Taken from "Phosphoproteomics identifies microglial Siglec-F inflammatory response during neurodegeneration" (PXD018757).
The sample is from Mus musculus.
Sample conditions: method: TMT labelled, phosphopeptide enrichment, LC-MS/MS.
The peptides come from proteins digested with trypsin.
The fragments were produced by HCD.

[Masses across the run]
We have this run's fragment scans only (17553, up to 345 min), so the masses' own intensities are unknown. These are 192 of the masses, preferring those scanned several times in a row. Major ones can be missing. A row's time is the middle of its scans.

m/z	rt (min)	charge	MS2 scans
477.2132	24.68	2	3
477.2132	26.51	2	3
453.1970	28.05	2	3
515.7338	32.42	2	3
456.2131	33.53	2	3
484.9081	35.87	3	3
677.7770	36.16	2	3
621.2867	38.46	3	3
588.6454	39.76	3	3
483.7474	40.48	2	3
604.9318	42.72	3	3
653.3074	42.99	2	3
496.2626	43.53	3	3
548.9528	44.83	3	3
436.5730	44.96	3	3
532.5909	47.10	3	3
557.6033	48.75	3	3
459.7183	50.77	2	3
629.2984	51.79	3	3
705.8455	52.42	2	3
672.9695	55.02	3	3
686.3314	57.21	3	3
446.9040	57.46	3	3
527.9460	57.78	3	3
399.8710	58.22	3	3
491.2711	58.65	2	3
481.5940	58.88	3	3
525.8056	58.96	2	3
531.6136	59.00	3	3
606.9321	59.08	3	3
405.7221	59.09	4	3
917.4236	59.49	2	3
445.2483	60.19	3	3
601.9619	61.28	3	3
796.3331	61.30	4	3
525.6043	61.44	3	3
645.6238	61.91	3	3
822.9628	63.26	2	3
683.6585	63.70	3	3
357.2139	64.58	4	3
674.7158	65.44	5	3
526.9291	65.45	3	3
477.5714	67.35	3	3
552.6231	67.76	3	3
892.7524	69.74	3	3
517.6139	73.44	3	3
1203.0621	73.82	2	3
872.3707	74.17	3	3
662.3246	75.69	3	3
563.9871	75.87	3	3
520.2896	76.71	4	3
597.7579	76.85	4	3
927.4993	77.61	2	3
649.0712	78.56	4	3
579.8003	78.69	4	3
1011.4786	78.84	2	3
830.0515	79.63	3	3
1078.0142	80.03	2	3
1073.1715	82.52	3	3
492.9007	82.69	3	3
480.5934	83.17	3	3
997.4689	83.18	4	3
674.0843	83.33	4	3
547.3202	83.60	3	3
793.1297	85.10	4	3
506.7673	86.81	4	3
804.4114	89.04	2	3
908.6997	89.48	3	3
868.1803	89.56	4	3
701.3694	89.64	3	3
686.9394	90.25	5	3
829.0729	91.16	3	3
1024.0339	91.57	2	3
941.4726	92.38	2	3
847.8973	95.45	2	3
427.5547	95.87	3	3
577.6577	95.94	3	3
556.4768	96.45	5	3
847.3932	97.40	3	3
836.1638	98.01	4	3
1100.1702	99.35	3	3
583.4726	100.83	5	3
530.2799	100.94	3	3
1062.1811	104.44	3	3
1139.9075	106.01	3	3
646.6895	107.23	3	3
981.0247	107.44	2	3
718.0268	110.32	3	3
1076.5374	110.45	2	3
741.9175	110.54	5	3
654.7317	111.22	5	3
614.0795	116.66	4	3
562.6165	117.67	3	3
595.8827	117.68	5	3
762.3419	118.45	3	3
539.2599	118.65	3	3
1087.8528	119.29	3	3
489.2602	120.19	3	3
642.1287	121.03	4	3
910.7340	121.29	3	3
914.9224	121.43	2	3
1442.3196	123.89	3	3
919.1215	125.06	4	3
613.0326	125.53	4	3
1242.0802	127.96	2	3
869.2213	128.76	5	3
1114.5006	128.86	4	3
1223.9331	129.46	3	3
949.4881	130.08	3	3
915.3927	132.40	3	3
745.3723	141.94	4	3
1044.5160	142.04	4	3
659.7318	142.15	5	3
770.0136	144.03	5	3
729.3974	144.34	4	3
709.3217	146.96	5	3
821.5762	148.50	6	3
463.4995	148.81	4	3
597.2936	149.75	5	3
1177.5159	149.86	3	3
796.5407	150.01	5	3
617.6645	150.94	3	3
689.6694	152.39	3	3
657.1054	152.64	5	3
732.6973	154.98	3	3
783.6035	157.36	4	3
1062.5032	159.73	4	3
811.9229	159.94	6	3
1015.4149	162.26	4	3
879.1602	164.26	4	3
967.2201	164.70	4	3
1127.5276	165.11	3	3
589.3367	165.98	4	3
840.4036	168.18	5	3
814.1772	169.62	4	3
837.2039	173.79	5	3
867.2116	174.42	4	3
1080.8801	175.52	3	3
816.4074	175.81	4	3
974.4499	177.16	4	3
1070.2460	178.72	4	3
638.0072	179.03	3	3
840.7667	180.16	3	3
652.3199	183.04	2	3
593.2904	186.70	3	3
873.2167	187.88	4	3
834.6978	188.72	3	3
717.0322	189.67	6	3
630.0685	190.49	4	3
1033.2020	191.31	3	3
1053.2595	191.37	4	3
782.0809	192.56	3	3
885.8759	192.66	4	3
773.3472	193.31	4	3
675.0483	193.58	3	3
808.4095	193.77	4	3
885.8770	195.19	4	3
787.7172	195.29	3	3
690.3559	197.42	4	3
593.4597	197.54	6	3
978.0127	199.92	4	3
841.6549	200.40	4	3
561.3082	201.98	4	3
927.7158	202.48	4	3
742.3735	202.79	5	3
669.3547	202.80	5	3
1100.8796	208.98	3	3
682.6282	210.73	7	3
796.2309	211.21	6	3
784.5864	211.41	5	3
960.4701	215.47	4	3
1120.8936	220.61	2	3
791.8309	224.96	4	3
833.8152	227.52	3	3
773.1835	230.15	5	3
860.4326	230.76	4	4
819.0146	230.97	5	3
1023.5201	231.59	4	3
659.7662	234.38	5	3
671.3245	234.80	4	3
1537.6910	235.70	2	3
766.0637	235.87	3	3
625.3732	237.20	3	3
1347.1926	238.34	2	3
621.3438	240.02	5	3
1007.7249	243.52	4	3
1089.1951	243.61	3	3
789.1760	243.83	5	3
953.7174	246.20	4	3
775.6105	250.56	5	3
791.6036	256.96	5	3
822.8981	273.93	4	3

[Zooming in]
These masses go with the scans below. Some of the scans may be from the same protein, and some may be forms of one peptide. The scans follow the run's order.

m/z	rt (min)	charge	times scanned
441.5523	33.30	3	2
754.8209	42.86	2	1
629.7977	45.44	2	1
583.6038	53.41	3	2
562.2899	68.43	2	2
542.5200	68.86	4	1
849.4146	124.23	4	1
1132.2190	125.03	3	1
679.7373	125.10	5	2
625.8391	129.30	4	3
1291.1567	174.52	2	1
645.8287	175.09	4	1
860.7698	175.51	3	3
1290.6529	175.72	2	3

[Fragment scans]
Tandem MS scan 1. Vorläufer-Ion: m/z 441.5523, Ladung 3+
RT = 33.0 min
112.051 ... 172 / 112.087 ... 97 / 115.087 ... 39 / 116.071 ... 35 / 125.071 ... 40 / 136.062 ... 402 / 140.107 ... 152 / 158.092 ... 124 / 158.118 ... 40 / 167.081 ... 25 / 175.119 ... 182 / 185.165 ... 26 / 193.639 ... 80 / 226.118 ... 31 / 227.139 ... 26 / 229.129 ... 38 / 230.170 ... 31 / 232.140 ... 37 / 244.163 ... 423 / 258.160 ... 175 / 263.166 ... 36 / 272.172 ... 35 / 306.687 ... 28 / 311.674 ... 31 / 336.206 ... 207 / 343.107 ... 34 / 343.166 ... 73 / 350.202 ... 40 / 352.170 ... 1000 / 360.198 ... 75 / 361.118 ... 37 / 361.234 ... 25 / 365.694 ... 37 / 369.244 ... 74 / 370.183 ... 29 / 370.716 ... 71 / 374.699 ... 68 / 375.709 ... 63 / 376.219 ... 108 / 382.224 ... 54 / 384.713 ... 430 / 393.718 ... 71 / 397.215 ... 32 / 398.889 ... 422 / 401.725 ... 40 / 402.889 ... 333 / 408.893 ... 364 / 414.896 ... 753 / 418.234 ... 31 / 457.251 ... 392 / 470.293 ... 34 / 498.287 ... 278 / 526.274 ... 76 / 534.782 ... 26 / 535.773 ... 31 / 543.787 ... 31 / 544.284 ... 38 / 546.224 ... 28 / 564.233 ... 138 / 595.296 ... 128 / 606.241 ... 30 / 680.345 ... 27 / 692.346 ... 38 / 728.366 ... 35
Fragment annotation: y1 (175.12), y2 (232.14), y3 (360.20), y4 (457.25), y4 2+ (229.13), b1 2+ (193.64), b2 2+ (258.16), b3 2+ (306.69), b4 2+ (350.20), y1-NH3 (158.09), y5-H3PO4 (526.27), y5-H2O (606.24), b2-NH3 (498.29), b5-H3PO4 2+ (384.71), precursor-H3PO4 3+ (408.89), R-NH3 immonium (112.09), whole tag (230.17)
Potential peptides:
- [TMT6plex]-REPSS[Phospho]PQGR (probable)
Source protein: MAP kinase-activating death domain protein (Madd, Q80U28)

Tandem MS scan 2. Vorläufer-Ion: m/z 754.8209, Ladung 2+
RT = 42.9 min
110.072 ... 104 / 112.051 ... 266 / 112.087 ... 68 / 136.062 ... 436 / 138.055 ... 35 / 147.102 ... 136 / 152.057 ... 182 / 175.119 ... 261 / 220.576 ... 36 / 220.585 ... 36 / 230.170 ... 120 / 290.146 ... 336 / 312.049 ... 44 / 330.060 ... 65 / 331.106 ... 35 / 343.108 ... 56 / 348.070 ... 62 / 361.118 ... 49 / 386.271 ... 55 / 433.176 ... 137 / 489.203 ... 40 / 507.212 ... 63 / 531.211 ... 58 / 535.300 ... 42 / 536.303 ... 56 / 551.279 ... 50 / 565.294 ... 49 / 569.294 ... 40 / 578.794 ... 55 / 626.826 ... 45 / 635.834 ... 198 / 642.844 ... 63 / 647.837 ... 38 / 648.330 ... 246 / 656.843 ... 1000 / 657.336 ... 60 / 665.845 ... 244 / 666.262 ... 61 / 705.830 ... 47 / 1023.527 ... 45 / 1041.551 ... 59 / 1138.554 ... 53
Fragment annotation: none made
Potential peptides: no reliable match

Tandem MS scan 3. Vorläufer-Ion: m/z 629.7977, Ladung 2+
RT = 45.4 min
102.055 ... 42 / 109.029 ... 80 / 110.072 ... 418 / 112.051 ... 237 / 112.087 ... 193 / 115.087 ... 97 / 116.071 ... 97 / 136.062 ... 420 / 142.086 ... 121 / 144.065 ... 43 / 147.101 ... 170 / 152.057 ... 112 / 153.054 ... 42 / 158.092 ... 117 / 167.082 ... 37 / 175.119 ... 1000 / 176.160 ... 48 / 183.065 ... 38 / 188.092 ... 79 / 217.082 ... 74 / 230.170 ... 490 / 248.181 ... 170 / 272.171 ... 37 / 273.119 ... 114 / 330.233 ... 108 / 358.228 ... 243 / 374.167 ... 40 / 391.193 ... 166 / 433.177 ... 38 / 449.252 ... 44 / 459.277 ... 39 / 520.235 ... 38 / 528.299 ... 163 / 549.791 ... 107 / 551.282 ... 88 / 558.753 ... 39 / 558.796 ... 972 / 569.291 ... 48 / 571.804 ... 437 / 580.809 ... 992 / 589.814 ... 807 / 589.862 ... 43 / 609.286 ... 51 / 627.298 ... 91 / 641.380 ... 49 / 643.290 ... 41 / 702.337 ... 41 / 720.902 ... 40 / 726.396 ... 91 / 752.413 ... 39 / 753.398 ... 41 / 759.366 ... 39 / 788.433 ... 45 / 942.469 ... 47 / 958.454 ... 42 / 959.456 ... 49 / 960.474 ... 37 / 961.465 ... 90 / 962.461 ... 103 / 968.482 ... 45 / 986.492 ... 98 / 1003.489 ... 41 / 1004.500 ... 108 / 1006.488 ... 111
Fragment annotation: y1 (175.12), y3 (391.19), y4 (520.24), b1 (358.23), b2 (459.28), y1-NH3 (158.09), y2-NH3 (273.12), y3-NH3 (374.17), y6-H3PO4 (702.34), b3-H3PO4 (528.30), b4-H3PO4 (641.38), b7-H3PO4 (986.49), a1 (330.23), precursor-H3PO4 2+ (580.81), E immonium (102.06), R-NH3 immonium (112.09), whole tag (230.17)
Potential peptides:
- [TMT6plex]-QTS[Phospho]IETDR (secure)
Source protein: Rab5 GDP/GTP exchange factor (Rabgef1, Q9JM13)

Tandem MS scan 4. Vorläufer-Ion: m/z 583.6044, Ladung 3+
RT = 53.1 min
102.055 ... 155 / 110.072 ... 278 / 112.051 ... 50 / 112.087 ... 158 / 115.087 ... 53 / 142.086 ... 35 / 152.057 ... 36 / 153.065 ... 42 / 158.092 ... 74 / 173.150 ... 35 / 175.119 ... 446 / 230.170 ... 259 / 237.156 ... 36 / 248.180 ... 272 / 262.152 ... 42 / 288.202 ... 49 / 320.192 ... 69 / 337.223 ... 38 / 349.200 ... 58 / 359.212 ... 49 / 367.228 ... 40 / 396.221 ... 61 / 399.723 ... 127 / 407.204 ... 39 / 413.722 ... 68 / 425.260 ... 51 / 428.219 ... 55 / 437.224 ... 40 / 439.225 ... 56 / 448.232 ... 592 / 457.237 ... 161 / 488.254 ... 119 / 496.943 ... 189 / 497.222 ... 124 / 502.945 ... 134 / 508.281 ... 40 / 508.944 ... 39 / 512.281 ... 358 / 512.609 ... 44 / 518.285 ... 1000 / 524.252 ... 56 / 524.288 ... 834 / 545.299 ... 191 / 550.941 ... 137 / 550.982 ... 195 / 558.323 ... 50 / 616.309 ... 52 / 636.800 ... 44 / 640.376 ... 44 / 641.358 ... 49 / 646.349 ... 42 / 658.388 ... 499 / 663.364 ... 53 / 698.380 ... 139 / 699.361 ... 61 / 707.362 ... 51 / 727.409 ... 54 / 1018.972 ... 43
Fragment annotation: none made
Potential peptides: no reliable match

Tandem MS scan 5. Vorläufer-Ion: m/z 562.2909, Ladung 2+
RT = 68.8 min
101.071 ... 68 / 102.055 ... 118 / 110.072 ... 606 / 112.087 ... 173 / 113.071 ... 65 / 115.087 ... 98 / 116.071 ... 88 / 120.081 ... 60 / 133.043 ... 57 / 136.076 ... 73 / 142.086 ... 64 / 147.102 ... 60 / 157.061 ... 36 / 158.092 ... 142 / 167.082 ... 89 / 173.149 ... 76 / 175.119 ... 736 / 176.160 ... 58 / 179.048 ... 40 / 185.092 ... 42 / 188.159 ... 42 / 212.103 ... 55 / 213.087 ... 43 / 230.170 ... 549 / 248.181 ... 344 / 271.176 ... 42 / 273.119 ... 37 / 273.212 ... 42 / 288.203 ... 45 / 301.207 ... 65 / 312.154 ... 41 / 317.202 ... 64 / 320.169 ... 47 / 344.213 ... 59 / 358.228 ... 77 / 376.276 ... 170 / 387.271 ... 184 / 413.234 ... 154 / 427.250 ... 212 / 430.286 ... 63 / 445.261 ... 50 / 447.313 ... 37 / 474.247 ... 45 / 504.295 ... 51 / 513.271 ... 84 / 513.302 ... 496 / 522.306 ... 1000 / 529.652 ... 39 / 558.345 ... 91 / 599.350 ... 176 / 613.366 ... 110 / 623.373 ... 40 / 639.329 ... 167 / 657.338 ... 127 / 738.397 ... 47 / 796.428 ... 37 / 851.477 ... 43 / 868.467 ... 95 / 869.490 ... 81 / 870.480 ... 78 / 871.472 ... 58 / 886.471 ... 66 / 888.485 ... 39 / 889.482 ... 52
Fragment annotation: y1 (175.12), y2 (288.20), y3 (387.27), y5 (599.35), b1 (301.21), b2 (358.23), y1-NH3 (158.09), y2-NH3 (271.18), b3-H3PO4 (427.25), b5-H3PO4 (639.33), b6-H3PO4 (738.40), b7-H3PO4 (851.48), a1 (273.21), precursor-H3PO4 2+ (513.30), internal PDV (312.15), R-NH3 immonium (112.09), whole tag (230.17)
Potential peptides:
- [TMT6plex]-AGS[Phospho]PDVLR (secure)
Source protein: Zinc finger protein 740 (Znf740, Q6NZQ6)

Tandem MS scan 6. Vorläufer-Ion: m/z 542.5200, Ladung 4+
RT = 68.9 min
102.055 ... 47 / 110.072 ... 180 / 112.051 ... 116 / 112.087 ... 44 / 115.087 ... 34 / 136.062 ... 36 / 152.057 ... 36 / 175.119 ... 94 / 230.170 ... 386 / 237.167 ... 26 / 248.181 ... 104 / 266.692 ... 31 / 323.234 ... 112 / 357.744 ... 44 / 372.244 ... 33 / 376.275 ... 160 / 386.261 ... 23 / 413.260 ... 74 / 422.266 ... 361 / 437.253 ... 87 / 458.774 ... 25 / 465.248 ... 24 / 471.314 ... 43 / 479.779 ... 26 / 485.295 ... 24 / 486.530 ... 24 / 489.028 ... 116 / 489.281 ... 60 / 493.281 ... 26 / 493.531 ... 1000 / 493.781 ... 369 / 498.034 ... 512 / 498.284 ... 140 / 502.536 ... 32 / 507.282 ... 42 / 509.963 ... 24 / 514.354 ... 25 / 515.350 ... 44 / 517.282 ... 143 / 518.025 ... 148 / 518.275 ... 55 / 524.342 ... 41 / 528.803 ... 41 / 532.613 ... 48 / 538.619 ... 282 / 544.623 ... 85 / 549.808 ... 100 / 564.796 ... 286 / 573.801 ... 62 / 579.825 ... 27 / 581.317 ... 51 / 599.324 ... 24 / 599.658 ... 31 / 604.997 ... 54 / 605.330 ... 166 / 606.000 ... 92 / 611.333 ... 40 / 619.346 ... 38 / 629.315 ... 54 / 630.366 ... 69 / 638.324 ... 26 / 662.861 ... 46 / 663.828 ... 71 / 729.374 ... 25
Fragment annotation: y1 (376.28), y2 2+ (266.69), y3 2+ (323.23), b3 (517.28), b4 (630.37), b6 2+ (437.25), y2-NH3 (515.35), y4-H3PO4 2+ (357.74), y5-H3PO4 2+ (422.27), y6-H3PO4 2+ (479.78), b8-H3PO4 2+ (507.28), b9-H3PO4 2+ (564.80), b10-H3PO4 2+ (629.32), precursor-H3PO4 4+ (518.03), E immonium (102.06), R-NH3 immonium (112.09), whole tag (230.17), precursor-H3PO4 4+ isotope (518.28)
Potential peptides:
- [TMT6plex]-ESALSRAS[Phospho]DES[Phospho]LRK[TMT6plex] (probable)
- [TMT6plex]-ESALS[Phospho]RASDES[Phospho]LRK[TMT6plex] (outside chance)
Source protein: Sodium-dependent phosphate transporter 2 (Slc20a2, Q80UP8)

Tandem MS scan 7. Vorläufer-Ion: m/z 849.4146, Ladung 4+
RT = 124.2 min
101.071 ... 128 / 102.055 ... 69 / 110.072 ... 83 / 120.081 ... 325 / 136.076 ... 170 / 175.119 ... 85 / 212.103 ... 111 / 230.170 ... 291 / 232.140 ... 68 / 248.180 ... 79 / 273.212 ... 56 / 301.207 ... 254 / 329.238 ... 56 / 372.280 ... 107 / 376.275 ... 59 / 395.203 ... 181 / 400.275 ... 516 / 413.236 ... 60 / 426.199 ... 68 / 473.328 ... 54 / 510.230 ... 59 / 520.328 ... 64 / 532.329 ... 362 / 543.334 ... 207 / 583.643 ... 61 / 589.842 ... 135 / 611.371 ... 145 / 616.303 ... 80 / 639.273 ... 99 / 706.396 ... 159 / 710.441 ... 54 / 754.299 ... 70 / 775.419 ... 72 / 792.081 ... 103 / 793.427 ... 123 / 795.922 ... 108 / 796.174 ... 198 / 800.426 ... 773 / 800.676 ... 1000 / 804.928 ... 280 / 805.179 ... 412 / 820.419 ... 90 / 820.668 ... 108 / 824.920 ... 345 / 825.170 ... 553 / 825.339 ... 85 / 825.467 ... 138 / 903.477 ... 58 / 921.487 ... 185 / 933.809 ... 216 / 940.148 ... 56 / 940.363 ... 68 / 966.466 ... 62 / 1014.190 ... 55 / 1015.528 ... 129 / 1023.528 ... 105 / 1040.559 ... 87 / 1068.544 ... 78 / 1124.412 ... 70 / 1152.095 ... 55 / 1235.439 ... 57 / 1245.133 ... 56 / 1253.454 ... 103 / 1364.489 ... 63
Fragment annotation: y1 (376.28), y3 (520.33), y6 2+ (532.33), y7 2+ (589.84), y12 3+ (616.30), b1 (301.21), b2 (400.28), b4 (611.37), b5 (710.44), b6 (825.47), b9 (1040.56), b9-NH3 (1023.53), a1 (273.21), a2 (372.28), precursor-H3PO4 4+ (824.92), internal PNVD (426.20), E immonium (102.06), whole tag (230.17), precursor-H3PO4 4+ isotope (825.17)
Potential peptides:
- [TMT6plex]-AVPNVDAGSIIS[Phospho]DTERS[Phospho]DDGK[TMT6plex]ESGK[TMT6plex] (outside chance)
- [TMT6plex]-AVPNVDAGSIISDT[Phospho]ERS[Phospho]DDGK[TMT6plex]ESGK[TMT6plex] (outside chance)
- [TMT6plex]-AVPNVDAGSIIS[Phospho]DT[Phospho]ERSDDGK[TMT6plex]ESGK[TMT6plex] (outside chance)
Source protein: Neurobeachin (Nbea, Q9EPN1)

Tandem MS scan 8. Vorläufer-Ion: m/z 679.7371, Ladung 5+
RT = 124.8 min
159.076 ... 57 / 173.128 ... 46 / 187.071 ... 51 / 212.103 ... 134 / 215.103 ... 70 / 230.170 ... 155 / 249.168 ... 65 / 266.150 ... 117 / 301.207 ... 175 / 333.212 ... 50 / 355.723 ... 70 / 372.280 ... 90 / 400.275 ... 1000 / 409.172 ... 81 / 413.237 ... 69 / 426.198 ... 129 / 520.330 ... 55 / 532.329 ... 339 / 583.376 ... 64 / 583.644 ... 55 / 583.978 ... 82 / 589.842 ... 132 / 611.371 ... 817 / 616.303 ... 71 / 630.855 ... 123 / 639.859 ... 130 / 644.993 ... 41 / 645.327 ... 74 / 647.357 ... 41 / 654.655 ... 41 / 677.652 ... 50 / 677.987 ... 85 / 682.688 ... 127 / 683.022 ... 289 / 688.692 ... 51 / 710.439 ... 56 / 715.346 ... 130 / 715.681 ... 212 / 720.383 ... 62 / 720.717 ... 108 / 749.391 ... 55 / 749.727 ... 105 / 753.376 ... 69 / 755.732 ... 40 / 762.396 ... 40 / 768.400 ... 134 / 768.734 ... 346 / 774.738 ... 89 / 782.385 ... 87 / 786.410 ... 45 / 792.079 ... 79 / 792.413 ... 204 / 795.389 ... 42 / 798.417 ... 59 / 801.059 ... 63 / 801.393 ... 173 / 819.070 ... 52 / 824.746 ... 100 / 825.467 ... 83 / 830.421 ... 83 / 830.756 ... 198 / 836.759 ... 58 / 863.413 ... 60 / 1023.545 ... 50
Fragment annotation: y3 (520.33), y6 2+ (532.33), y7 2+ (589.84), y8 2+ (647.36), b1 (301.21), b2 (400.28), b4 (611.37), b5 (710.44), b6 (825.47), a2 (372.28), a4 (583.38), internal PNVD (426.20), whole tag (230.17)
Potential peptides:
- [TMT6plex]-AVPNVDAGS[Phospho]IIS[Phospho]DTERSDDGK[TMT6plex]ESGK[TMT6plex] (outside chance)
- [TMT6plex]-AVPNVDAGS[Phospho]IISDTERS[Phospho]DDGK[TMT6plex]ESGK[TMT6plex] (outside chance)
- [TMT6plex]-AVPNVDAGS[Phospho]IISDT[Phospho]ERSDDGK[TMT6plex]ESGK[TMT6plex] (outside chance)
- [TMT6plex]-AVPNVDAGSIIS[Phospho]DTERS[Phospho]DDGK[TMT6plex]ESGK[TMT6plex] (outside chance)
Source protein: Neurobeachin (Nbea, Q9EPN1), if the peptide is right

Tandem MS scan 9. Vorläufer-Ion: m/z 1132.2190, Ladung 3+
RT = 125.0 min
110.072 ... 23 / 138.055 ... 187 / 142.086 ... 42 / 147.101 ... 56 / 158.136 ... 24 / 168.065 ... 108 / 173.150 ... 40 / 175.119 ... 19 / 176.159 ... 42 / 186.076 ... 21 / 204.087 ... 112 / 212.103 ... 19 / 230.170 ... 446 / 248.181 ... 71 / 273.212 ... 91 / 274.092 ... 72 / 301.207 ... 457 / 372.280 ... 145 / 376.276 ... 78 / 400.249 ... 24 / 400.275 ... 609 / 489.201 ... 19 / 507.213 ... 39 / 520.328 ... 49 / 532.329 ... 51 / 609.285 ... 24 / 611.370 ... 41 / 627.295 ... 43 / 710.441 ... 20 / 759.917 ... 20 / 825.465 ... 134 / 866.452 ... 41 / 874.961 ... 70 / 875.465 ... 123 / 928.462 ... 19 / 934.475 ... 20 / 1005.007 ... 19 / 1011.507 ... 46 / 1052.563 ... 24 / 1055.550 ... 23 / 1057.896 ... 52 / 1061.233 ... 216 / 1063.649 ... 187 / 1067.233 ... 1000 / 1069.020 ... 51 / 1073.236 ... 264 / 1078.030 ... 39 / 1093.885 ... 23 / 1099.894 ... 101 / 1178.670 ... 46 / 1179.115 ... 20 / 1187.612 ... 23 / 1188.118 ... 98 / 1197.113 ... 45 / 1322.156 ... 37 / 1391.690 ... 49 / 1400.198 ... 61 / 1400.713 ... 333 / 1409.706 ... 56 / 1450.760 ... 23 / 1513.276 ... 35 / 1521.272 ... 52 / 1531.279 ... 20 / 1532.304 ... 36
Fragment annotation: y1 (376.28), y3 (520.33), y6 (1063.65), y6 2+ (532.33), y7 (1178.67), b1 (301.21), b2 (400.28), b4 (611.37), b5 (710.44), b6 (825.47), y10-H3PO4 2+ (759.92), y12-H3PO4 2+ (874.96), b13-H3PO4 (1450.76), a1 (273.21), a2 (372.28), whole tag (230.17), y12-H3PO4 2+ isotope (875.47)
Potential peptides:
- [TMT6plex]-AVPNVDAGS[Phospho]IISDTERS[Phospho]DDGK[TMT6plex]ESGK[TMT6plex] (uncertain)
- [TMT6plex]-AVPNVDAGSIIS[Phospho]DTERS[Phospho]DDGK[TMT6plex]ESGK[TMT6plex] (outside chance)
- [TMT6plex]-AVPNVDAGS[Phospho]IISDT[Phospho]ERSDDGK[TMT6plex]ESGK[TMT6plex] (outside chance)
Source protein: Neurobeachin (Nbea, Q9EPN1)

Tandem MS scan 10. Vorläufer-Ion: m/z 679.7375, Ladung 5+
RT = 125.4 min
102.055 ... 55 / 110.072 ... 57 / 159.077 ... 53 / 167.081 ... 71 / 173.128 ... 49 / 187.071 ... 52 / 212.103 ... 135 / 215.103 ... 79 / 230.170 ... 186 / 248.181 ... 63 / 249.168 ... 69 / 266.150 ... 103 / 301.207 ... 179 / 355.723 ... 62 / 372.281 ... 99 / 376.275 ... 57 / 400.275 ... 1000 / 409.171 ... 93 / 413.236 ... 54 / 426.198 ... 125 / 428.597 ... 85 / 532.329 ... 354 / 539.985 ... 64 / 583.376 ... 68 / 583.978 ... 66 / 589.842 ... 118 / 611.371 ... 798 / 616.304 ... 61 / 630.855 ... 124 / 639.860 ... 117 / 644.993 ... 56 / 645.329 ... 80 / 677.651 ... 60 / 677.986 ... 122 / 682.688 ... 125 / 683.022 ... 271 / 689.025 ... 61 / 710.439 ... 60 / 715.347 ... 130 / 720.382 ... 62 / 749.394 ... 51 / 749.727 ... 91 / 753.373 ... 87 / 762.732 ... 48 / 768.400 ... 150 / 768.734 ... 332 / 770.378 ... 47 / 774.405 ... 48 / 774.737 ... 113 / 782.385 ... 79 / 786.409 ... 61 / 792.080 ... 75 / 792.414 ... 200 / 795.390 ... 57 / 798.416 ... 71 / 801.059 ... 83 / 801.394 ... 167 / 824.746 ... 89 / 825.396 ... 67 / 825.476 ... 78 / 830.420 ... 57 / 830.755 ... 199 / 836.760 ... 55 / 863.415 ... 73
Fragment annotation: y1 (376.28), y6 2+ (532.33), y7 2+ (589.84), b1 (301.21), b2 (400.28), b4 (611.37), b5 (710.44), a2 (372.28), a4 (583.38), internal PNVD (426.20), E immonium (102.06), whole tag (230.17)
Potential peptides:
- [TMT6plex]-AVPNVDAGS[Phospho]IIS[Phospho]DTERSDDGK[TMT6plex]ESGK[TMT6plex] (outside chance)
- [TMT6plex]-AVPNVDAGS[Phospho]IISDTERS[Phospho]DDGK[TMT6plex]ESGK[TMT6plex] (outside chance)
- [TMT6plex]-AVPNVDAGS[Phospho]IISDT[Phospho]ERSDDGK[TMT6plex]ESGK[TMT6plex] (outside chance)
- [TMT6plex]-AVPNVDAGSIIS[Phospho]DTERS[Phospho]DDGK[TMT6plex]ESGK[TMT6plex] (outside chance)
Source protein: Neurobeachin (Nbea, Q9EPN1), if the peptide is right

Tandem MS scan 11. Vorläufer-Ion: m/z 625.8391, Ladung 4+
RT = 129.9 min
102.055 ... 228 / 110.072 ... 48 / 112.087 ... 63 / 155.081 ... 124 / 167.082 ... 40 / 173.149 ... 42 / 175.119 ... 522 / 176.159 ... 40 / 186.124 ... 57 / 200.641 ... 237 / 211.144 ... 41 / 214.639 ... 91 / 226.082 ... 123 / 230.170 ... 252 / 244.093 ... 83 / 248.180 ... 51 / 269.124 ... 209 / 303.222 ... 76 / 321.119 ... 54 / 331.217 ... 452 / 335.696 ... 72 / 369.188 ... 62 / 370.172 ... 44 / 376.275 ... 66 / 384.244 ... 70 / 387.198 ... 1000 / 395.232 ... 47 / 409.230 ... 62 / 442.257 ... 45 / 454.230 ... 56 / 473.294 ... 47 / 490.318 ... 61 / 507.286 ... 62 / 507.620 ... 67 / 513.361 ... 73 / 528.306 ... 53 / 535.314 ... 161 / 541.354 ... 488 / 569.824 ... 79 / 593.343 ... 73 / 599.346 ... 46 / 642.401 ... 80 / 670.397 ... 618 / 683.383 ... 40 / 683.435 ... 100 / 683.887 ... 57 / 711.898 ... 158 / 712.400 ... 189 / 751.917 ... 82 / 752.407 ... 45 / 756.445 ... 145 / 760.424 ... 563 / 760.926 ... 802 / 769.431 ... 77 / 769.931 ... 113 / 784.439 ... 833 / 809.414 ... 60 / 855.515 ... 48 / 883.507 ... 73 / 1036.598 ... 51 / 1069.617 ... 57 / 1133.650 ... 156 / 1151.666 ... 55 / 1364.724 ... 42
Fragment annotation: y1 (175.12), y3 (387.20), y7 (1069.62), y7 2+ (535.31), y12 2+ (809.41), b1 (331.22), b3 (541.35), b4 (670.40), b5 (784.44), b6 (883.51), y3-H2O (369.19), y3-NH3 (370.17), y8-H3PO4 2+ (569.82), y10-H3PO4 2+ (683.38), y11-H3PO4 2+ (711.90), y12-H3PO4 2+ (760.42), a1 (303.22), a3 (513.36), a4 (642.40), a5 (756.45), a6 (855.52), internal PG (155.08), internal PL (211.14), internal EN-H2O (226.08), internal EN (244.09), internal PGN (269.12), internal PLEN (454.23), internal K[TMT6plex]D (473.29), E immonium (102.06), R-NH3 immonium (112.09), whole tag (230.17), y10-H3PO4 2+ isotope (683.89), y11-H3PO4 2+ isotope (712.40), y12-H3PO4 2+ isotope (760.93)
Potential peptides:
- [TMT6plex]-TPLENVPGNLS[Phospho]PIK[TMT6plex]DPDR (secure)
Source protein: Neurobeachin (Nbea, Q9EPN1)

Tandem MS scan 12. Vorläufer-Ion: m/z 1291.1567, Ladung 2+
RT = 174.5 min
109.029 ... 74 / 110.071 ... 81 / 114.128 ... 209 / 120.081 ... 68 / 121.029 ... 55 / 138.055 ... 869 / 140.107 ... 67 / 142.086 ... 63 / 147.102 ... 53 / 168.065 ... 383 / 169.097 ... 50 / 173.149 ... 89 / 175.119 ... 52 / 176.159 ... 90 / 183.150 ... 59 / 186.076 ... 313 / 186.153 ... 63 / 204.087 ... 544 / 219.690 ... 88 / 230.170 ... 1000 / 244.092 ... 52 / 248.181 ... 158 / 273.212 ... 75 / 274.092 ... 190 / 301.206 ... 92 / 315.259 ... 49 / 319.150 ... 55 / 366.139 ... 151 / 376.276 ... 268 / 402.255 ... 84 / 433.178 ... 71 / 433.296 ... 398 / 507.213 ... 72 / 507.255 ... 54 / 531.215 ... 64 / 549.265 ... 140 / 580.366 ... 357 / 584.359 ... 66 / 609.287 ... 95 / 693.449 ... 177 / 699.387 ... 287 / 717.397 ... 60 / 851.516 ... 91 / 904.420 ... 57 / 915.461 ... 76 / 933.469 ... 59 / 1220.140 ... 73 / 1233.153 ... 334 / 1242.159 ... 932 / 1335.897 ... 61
Fragment annotation: y1 (376.28), y2 (433.30), y3 (580.37), y4 (693.45), y6 (851.52), b1 (301.21), b2 (402.26), b5 (717.40), b7 (933.47), b4-H2O (584.36), b5-H2O (699.39), b7-H2O (915.46), a1 (273.21), F immonium (120.08), whole tag (230.17)
Potential peptides:
- [TMT6plex]-ATLSDSEIETNS[Phospho]ATSAIFGK[TMT6plex] with an M+1 precursor (outside chance)
- [TMT6plex]-ATLSDSEIETNSAT[Phospho]SAIFGK[TMT6plex] with an M+1 precursor (outside chance)
- [TMT6plex]-ATLSDSEIET[Phospho]NSATSAIFGK[TMT6plex] with an M+1 precursor (outside chance)
- [TMT6plex]-ATLSDS[Phospho]EIETNSATSAIFGK[TMT6plex] with an M+1 precursor (outside chance)
Source protein: MAP kinase-activating death domain protein (Madd, Q80U28)

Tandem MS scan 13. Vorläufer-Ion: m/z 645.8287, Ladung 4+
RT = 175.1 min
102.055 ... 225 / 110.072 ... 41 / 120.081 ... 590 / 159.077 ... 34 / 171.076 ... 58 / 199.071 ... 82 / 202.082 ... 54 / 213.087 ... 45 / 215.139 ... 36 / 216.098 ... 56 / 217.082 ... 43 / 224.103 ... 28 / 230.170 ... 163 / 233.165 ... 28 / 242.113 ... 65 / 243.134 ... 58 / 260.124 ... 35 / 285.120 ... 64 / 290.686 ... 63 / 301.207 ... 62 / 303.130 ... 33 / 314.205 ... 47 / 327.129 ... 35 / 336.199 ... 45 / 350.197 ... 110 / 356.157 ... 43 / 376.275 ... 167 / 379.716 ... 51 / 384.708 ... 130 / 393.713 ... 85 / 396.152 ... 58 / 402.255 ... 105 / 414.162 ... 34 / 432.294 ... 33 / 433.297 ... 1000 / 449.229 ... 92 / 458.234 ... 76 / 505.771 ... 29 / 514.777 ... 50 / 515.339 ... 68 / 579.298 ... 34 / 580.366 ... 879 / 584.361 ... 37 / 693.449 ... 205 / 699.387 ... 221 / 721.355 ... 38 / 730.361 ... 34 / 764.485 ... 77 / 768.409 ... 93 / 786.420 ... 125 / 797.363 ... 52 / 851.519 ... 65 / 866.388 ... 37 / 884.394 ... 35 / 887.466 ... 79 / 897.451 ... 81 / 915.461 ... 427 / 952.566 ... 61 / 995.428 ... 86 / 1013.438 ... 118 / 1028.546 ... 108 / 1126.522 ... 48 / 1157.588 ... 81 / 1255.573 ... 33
Fragment annotation: y1 (376.28), y2 (433.30), y3 (580.37), y3 2+ (290.69), y4 (693.45), y5 (764.49), y6 (851.52), y7 (952.57), b1 (301.21), b2 (402.26), b3 (515.34), b5 (797.36), b6 (884.39), b7 (1013.44), b8 (1126.52), b9 (1255.57), b4-H3PO4 (584.36), b5-H3PO4 (699.39), b6-H3PO4 (786.42), b6-H2O (866.39), b7-H3PO4 (915.46), b7-H2O (995.43), b8-H3PO4 (1028.55), b9-H3PO4 (1157.59), internal SA (159.08), internal SE-H2O (199.07), internal NS (202.08), internal TL (215.14), internal TN (216.10), internal SE (217.08), internal SAT-H2O (242.11), internal EI (243.13), internal SAT (260.12), internal TNS-H2O (285.12), internal TNS (303.13), E immonium (102.06), F immonium (120.08), whole tag (230.17)
Potential peptides:
- [TMT6plex]-ATLS[Phospho]DSEIETNSATSAIFGK[TMT6plex] (secure)
Source protein: MAP kinase-activating death domain protein (Madd, Q80U28)

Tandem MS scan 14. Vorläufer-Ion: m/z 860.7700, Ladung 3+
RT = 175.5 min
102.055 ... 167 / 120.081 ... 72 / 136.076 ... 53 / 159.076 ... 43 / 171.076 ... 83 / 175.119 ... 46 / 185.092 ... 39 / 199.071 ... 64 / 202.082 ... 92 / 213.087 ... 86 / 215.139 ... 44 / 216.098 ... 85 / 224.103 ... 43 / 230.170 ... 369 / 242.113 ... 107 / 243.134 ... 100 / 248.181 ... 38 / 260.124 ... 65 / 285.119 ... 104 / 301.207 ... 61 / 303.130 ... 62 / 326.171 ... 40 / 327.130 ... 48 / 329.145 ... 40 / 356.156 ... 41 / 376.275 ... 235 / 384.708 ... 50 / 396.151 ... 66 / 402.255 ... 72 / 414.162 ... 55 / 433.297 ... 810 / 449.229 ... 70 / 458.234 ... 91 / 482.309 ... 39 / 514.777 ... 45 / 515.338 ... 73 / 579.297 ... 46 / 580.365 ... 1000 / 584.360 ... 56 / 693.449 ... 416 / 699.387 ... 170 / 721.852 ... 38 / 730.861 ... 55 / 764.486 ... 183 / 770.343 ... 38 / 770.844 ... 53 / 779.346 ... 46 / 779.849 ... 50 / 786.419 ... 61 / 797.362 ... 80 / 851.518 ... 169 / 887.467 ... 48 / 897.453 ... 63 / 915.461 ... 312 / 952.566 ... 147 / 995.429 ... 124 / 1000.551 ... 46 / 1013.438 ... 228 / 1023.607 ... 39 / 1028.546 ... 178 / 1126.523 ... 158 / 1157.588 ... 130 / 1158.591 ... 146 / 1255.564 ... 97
The same neutral mass as scan 13, in a different charge state and at about the same time. Recurring here: that scan's b9, y1, y2, y3, y4, y5, y6 and y7.
Fragment annotation: y1 (376.28), y2 (433.30), y3 (580.37), y4 (693.45), y5 (764.49), y6 (851.52), y7 (952.57), y8 (1023.61), b1 (301.21), b2 (402.26), b3 (515.34), b5 (797.36), b7 (1013.44), b8 (1126.52), b9 (1255.56), b4-H3PO4 (584.36), b5-H3PO4 (699.39), b5-H2O (779.35), b6-H3PO4 (786.42), b7-H3PO4 (915.46), b7-H2O (995.43), b8-H3PO4 (1028.55), b9-H3PO4 (1157.59), internal SA (159.08), internal NS (202.08), internal TL (215.14), internal TN (216.10), internal SAT-H2O (242.11), internal EI (243.13), internal SAT (260.12), internal TNS-H2O (285.12), internal TNS (303.13), E immonium (102.06), F immonium (120.08), whole tag (230.17), b9-H3PO4 isotope (1158.59)
Potential peptides:
- [TMT6plex]-ATLS[Phospho]DSEIETNSATSAIFGK[TMT6plex] (secure)
Source protein: MAP kinase-activating death domain protein (Madd, Q80U28)

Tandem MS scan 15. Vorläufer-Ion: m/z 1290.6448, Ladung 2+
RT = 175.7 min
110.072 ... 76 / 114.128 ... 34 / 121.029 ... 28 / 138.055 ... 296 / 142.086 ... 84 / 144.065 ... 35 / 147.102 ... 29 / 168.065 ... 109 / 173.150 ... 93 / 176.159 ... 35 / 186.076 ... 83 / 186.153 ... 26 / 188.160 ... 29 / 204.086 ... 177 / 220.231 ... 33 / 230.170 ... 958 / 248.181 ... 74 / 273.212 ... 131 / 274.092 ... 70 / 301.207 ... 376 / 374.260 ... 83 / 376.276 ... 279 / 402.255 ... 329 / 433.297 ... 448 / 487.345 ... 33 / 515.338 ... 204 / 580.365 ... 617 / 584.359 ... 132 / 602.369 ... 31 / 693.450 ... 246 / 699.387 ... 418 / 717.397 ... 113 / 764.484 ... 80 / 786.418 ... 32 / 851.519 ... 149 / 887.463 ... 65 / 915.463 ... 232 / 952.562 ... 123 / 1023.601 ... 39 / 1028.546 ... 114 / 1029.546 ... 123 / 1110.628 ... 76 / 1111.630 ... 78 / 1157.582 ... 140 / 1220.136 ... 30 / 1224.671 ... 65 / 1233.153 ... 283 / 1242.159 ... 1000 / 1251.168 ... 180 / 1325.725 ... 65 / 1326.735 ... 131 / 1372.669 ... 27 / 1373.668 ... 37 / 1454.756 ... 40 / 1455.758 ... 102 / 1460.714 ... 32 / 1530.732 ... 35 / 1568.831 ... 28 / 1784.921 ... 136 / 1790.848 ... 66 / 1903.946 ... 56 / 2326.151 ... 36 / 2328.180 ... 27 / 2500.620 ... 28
Same neutral mass as scan 13, at another charge. A modification may sit on another residue here, which would move the fragments between the two sites. The peaks in common include scan 13's b3, y1, y2, y3, y4, y5, y6 and y7.
Fragment annotation: y1 (376.28), y2 (433.30), y3 (580.37), y4 (693.45), y5 (764.48), y6 (851.52), y7 (952.56), y8 (1023.60), y9 (1110.63), y10 (1224.67), y11 (1325.73), y12 (1454.76), b1 (301.21), b2 (402.26), b3 (515.34), b4 (602.37), b5 (717.40), b4-H2O (584.36), b5-H2O (699.39), b6-H3PO4 (786.42), b7-H3PO4 (915.46), b8-H3PO4 (1028.55), b9-H3PO4 (1157.58), b11-H3PO4 (1372.67), a1 (273.21), a2 (374.26), a3 (487.35), whole tag (230.17), b8-H3PO4 isotope (1029.55), y9 isotope (1111.63), b11-H3PO4 isotope (1373.67)
Potential peptides:
- [TMT6plex]-ATLSDS[Phospho]EIETNSATSAIFGK[TMT6plex] (secure)
Source protein: MAP kinase-activating death domain protein (Madd, Q80U28)

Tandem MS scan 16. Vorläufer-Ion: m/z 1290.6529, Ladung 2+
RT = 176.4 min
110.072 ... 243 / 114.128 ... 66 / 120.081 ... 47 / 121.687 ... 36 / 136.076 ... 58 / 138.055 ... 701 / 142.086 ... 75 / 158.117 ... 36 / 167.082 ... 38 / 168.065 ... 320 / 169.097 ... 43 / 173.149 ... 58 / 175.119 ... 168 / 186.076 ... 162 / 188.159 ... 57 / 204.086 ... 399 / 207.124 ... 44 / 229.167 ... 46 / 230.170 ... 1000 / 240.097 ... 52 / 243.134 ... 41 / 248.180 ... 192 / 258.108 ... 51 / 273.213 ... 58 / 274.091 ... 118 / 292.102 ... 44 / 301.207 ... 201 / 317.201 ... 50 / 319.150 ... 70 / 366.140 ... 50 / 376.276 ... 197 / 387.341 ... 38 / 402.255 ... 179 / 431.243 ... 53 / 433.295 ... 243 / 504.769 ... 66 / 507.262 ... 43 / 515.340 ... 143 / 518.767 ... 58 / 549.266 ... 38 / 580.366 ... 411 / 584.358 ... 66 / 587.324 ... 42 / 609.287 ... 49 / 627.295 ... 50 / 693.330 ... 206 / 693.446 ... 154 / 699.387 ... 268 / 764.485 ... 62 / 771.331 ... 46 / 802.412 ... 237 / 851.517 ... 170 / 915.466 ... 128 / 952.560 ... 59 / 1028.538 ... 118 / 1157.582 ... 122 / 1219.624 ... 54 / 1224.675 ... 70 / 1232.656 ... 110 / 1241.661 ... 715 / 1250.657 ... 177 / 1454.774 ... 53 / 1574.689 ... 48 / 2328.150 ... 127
The same neutral mass as scan 14, in a different charge state. The peaks in common include scan 14's b3, y1, y2, y3, y4, y5, y6 and y7.
Fragment annotation: y1 (376.28), y2 (433.30), y3 (580.37), y4 (693.45), y5 (764.49), y6 (851.52), y7 (952.56), y10 (1224.68), y12 (1454.77), b1 (301.21), b2 (402.26), b3 (515.34), b4-H3PO4 (584.36), b5-H3PO4 (699.39), b7-H3PO4 (915.47), b8-H3PO4 (1028.54), b9-H3PO4 (1157.58), a1 (273.21), precursor-H3PO4 2+ (1241.66), F immonium (120.08), whole tag (230.17)
Potential peptides:
- [TMT6plex]-ATLS[Phospho]DSEIETNSATSAIFGK[TMT6plex] (favoured)
- [TMT6plex]-ATLSDS[Phospho]EIETNSATSAIFGK[TMT6plex] (outside chance)
Source protein: MAP kinase-activating death domain protein (Madd, Q80U28)

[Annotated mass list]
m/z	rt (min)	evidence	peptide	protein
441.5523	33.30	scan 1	[TMT6plex]-REPSS[Phospho]PQGR	Madd
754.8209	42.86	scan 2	no label	-
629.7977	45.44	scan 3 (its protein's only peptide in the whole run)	[TMT6plex]-QTS[Phospho]IETDR	Rabgef1 (rests on one peptide)
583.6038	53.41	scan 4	no label	-
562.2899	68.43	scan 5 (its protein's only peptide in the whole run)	[TMT6plex]-AGS[Phospho]PDVLR	Znf740 (rests on one peptide)
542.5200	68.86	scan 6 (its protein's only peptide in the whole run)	[TMT6plex]-ESALSRAS[Phospho]DES[Phospho]LRK[TMT6plex] (site uncertain)	Slc20a2 (rests on one peptide)
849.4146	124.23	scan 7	[TMT6plex]-AVPNVDAGSIIS[Phospho]DTERS[Phospho]DDGK[TMT6plex]ESGK[TMT6plex] (site uncertain)	Nbea
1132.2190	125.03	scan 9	[TMT6plex]-AVPNVDAGS[Phospho]IISDTERS[Phospho]DDGK[TMT6plex]ESGK[TMT6plex] (site uncertain)	Nbea
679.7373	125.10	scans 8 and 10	[TMT6plex]-AVPNVDAGS[Phospho]IIS[Phospho]DTERSDDGK[TMT6plex]ESGK[TMT6plex] (only a guess)	Nbea, if the peptide is right
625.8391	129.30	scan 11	[TMT6plex]-TPLENVPGNLS[Phospho]PIK[TMT6plex]DPDR	Nbea
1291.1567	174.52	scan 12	[TMT6plex]-ATLSDSEIETNS[Phospho]ATSAIFGK[TMT6plex] with an M+1 precursor (site uncertain)	Madd
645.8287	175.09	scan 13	[TMT6plex]-ATLS[Phospho]DSEIETNSATSAIFGK[TMT6plex]	Madd
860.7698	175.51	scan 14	[TMT6plex]-ATLS[Phospho]DSEIETNSATSAIFGK[TMT6plex]	Madd
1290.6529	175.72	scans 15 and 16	[TMT6plex]-ATLSDS[Phospho]EIETNSATSAIFGK[TMT6plex]	Madd

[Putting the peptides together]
- Scans 1, 12, 13, 14, 15 and 16: 2 peptides of MAP kinase-activating death domain protein (Madd, Q80U28). These scans cover residues 925-933 and 1234-1253 of its 1577 residues.
- Scans 7, 9 and 11: 2 peptides of Neurobeachin (Nbea, Q9EPN1). These scans cover residues 1241-1265 and 1509-1526 of its 2936 residues. Scans 8 and 10 may belong here too.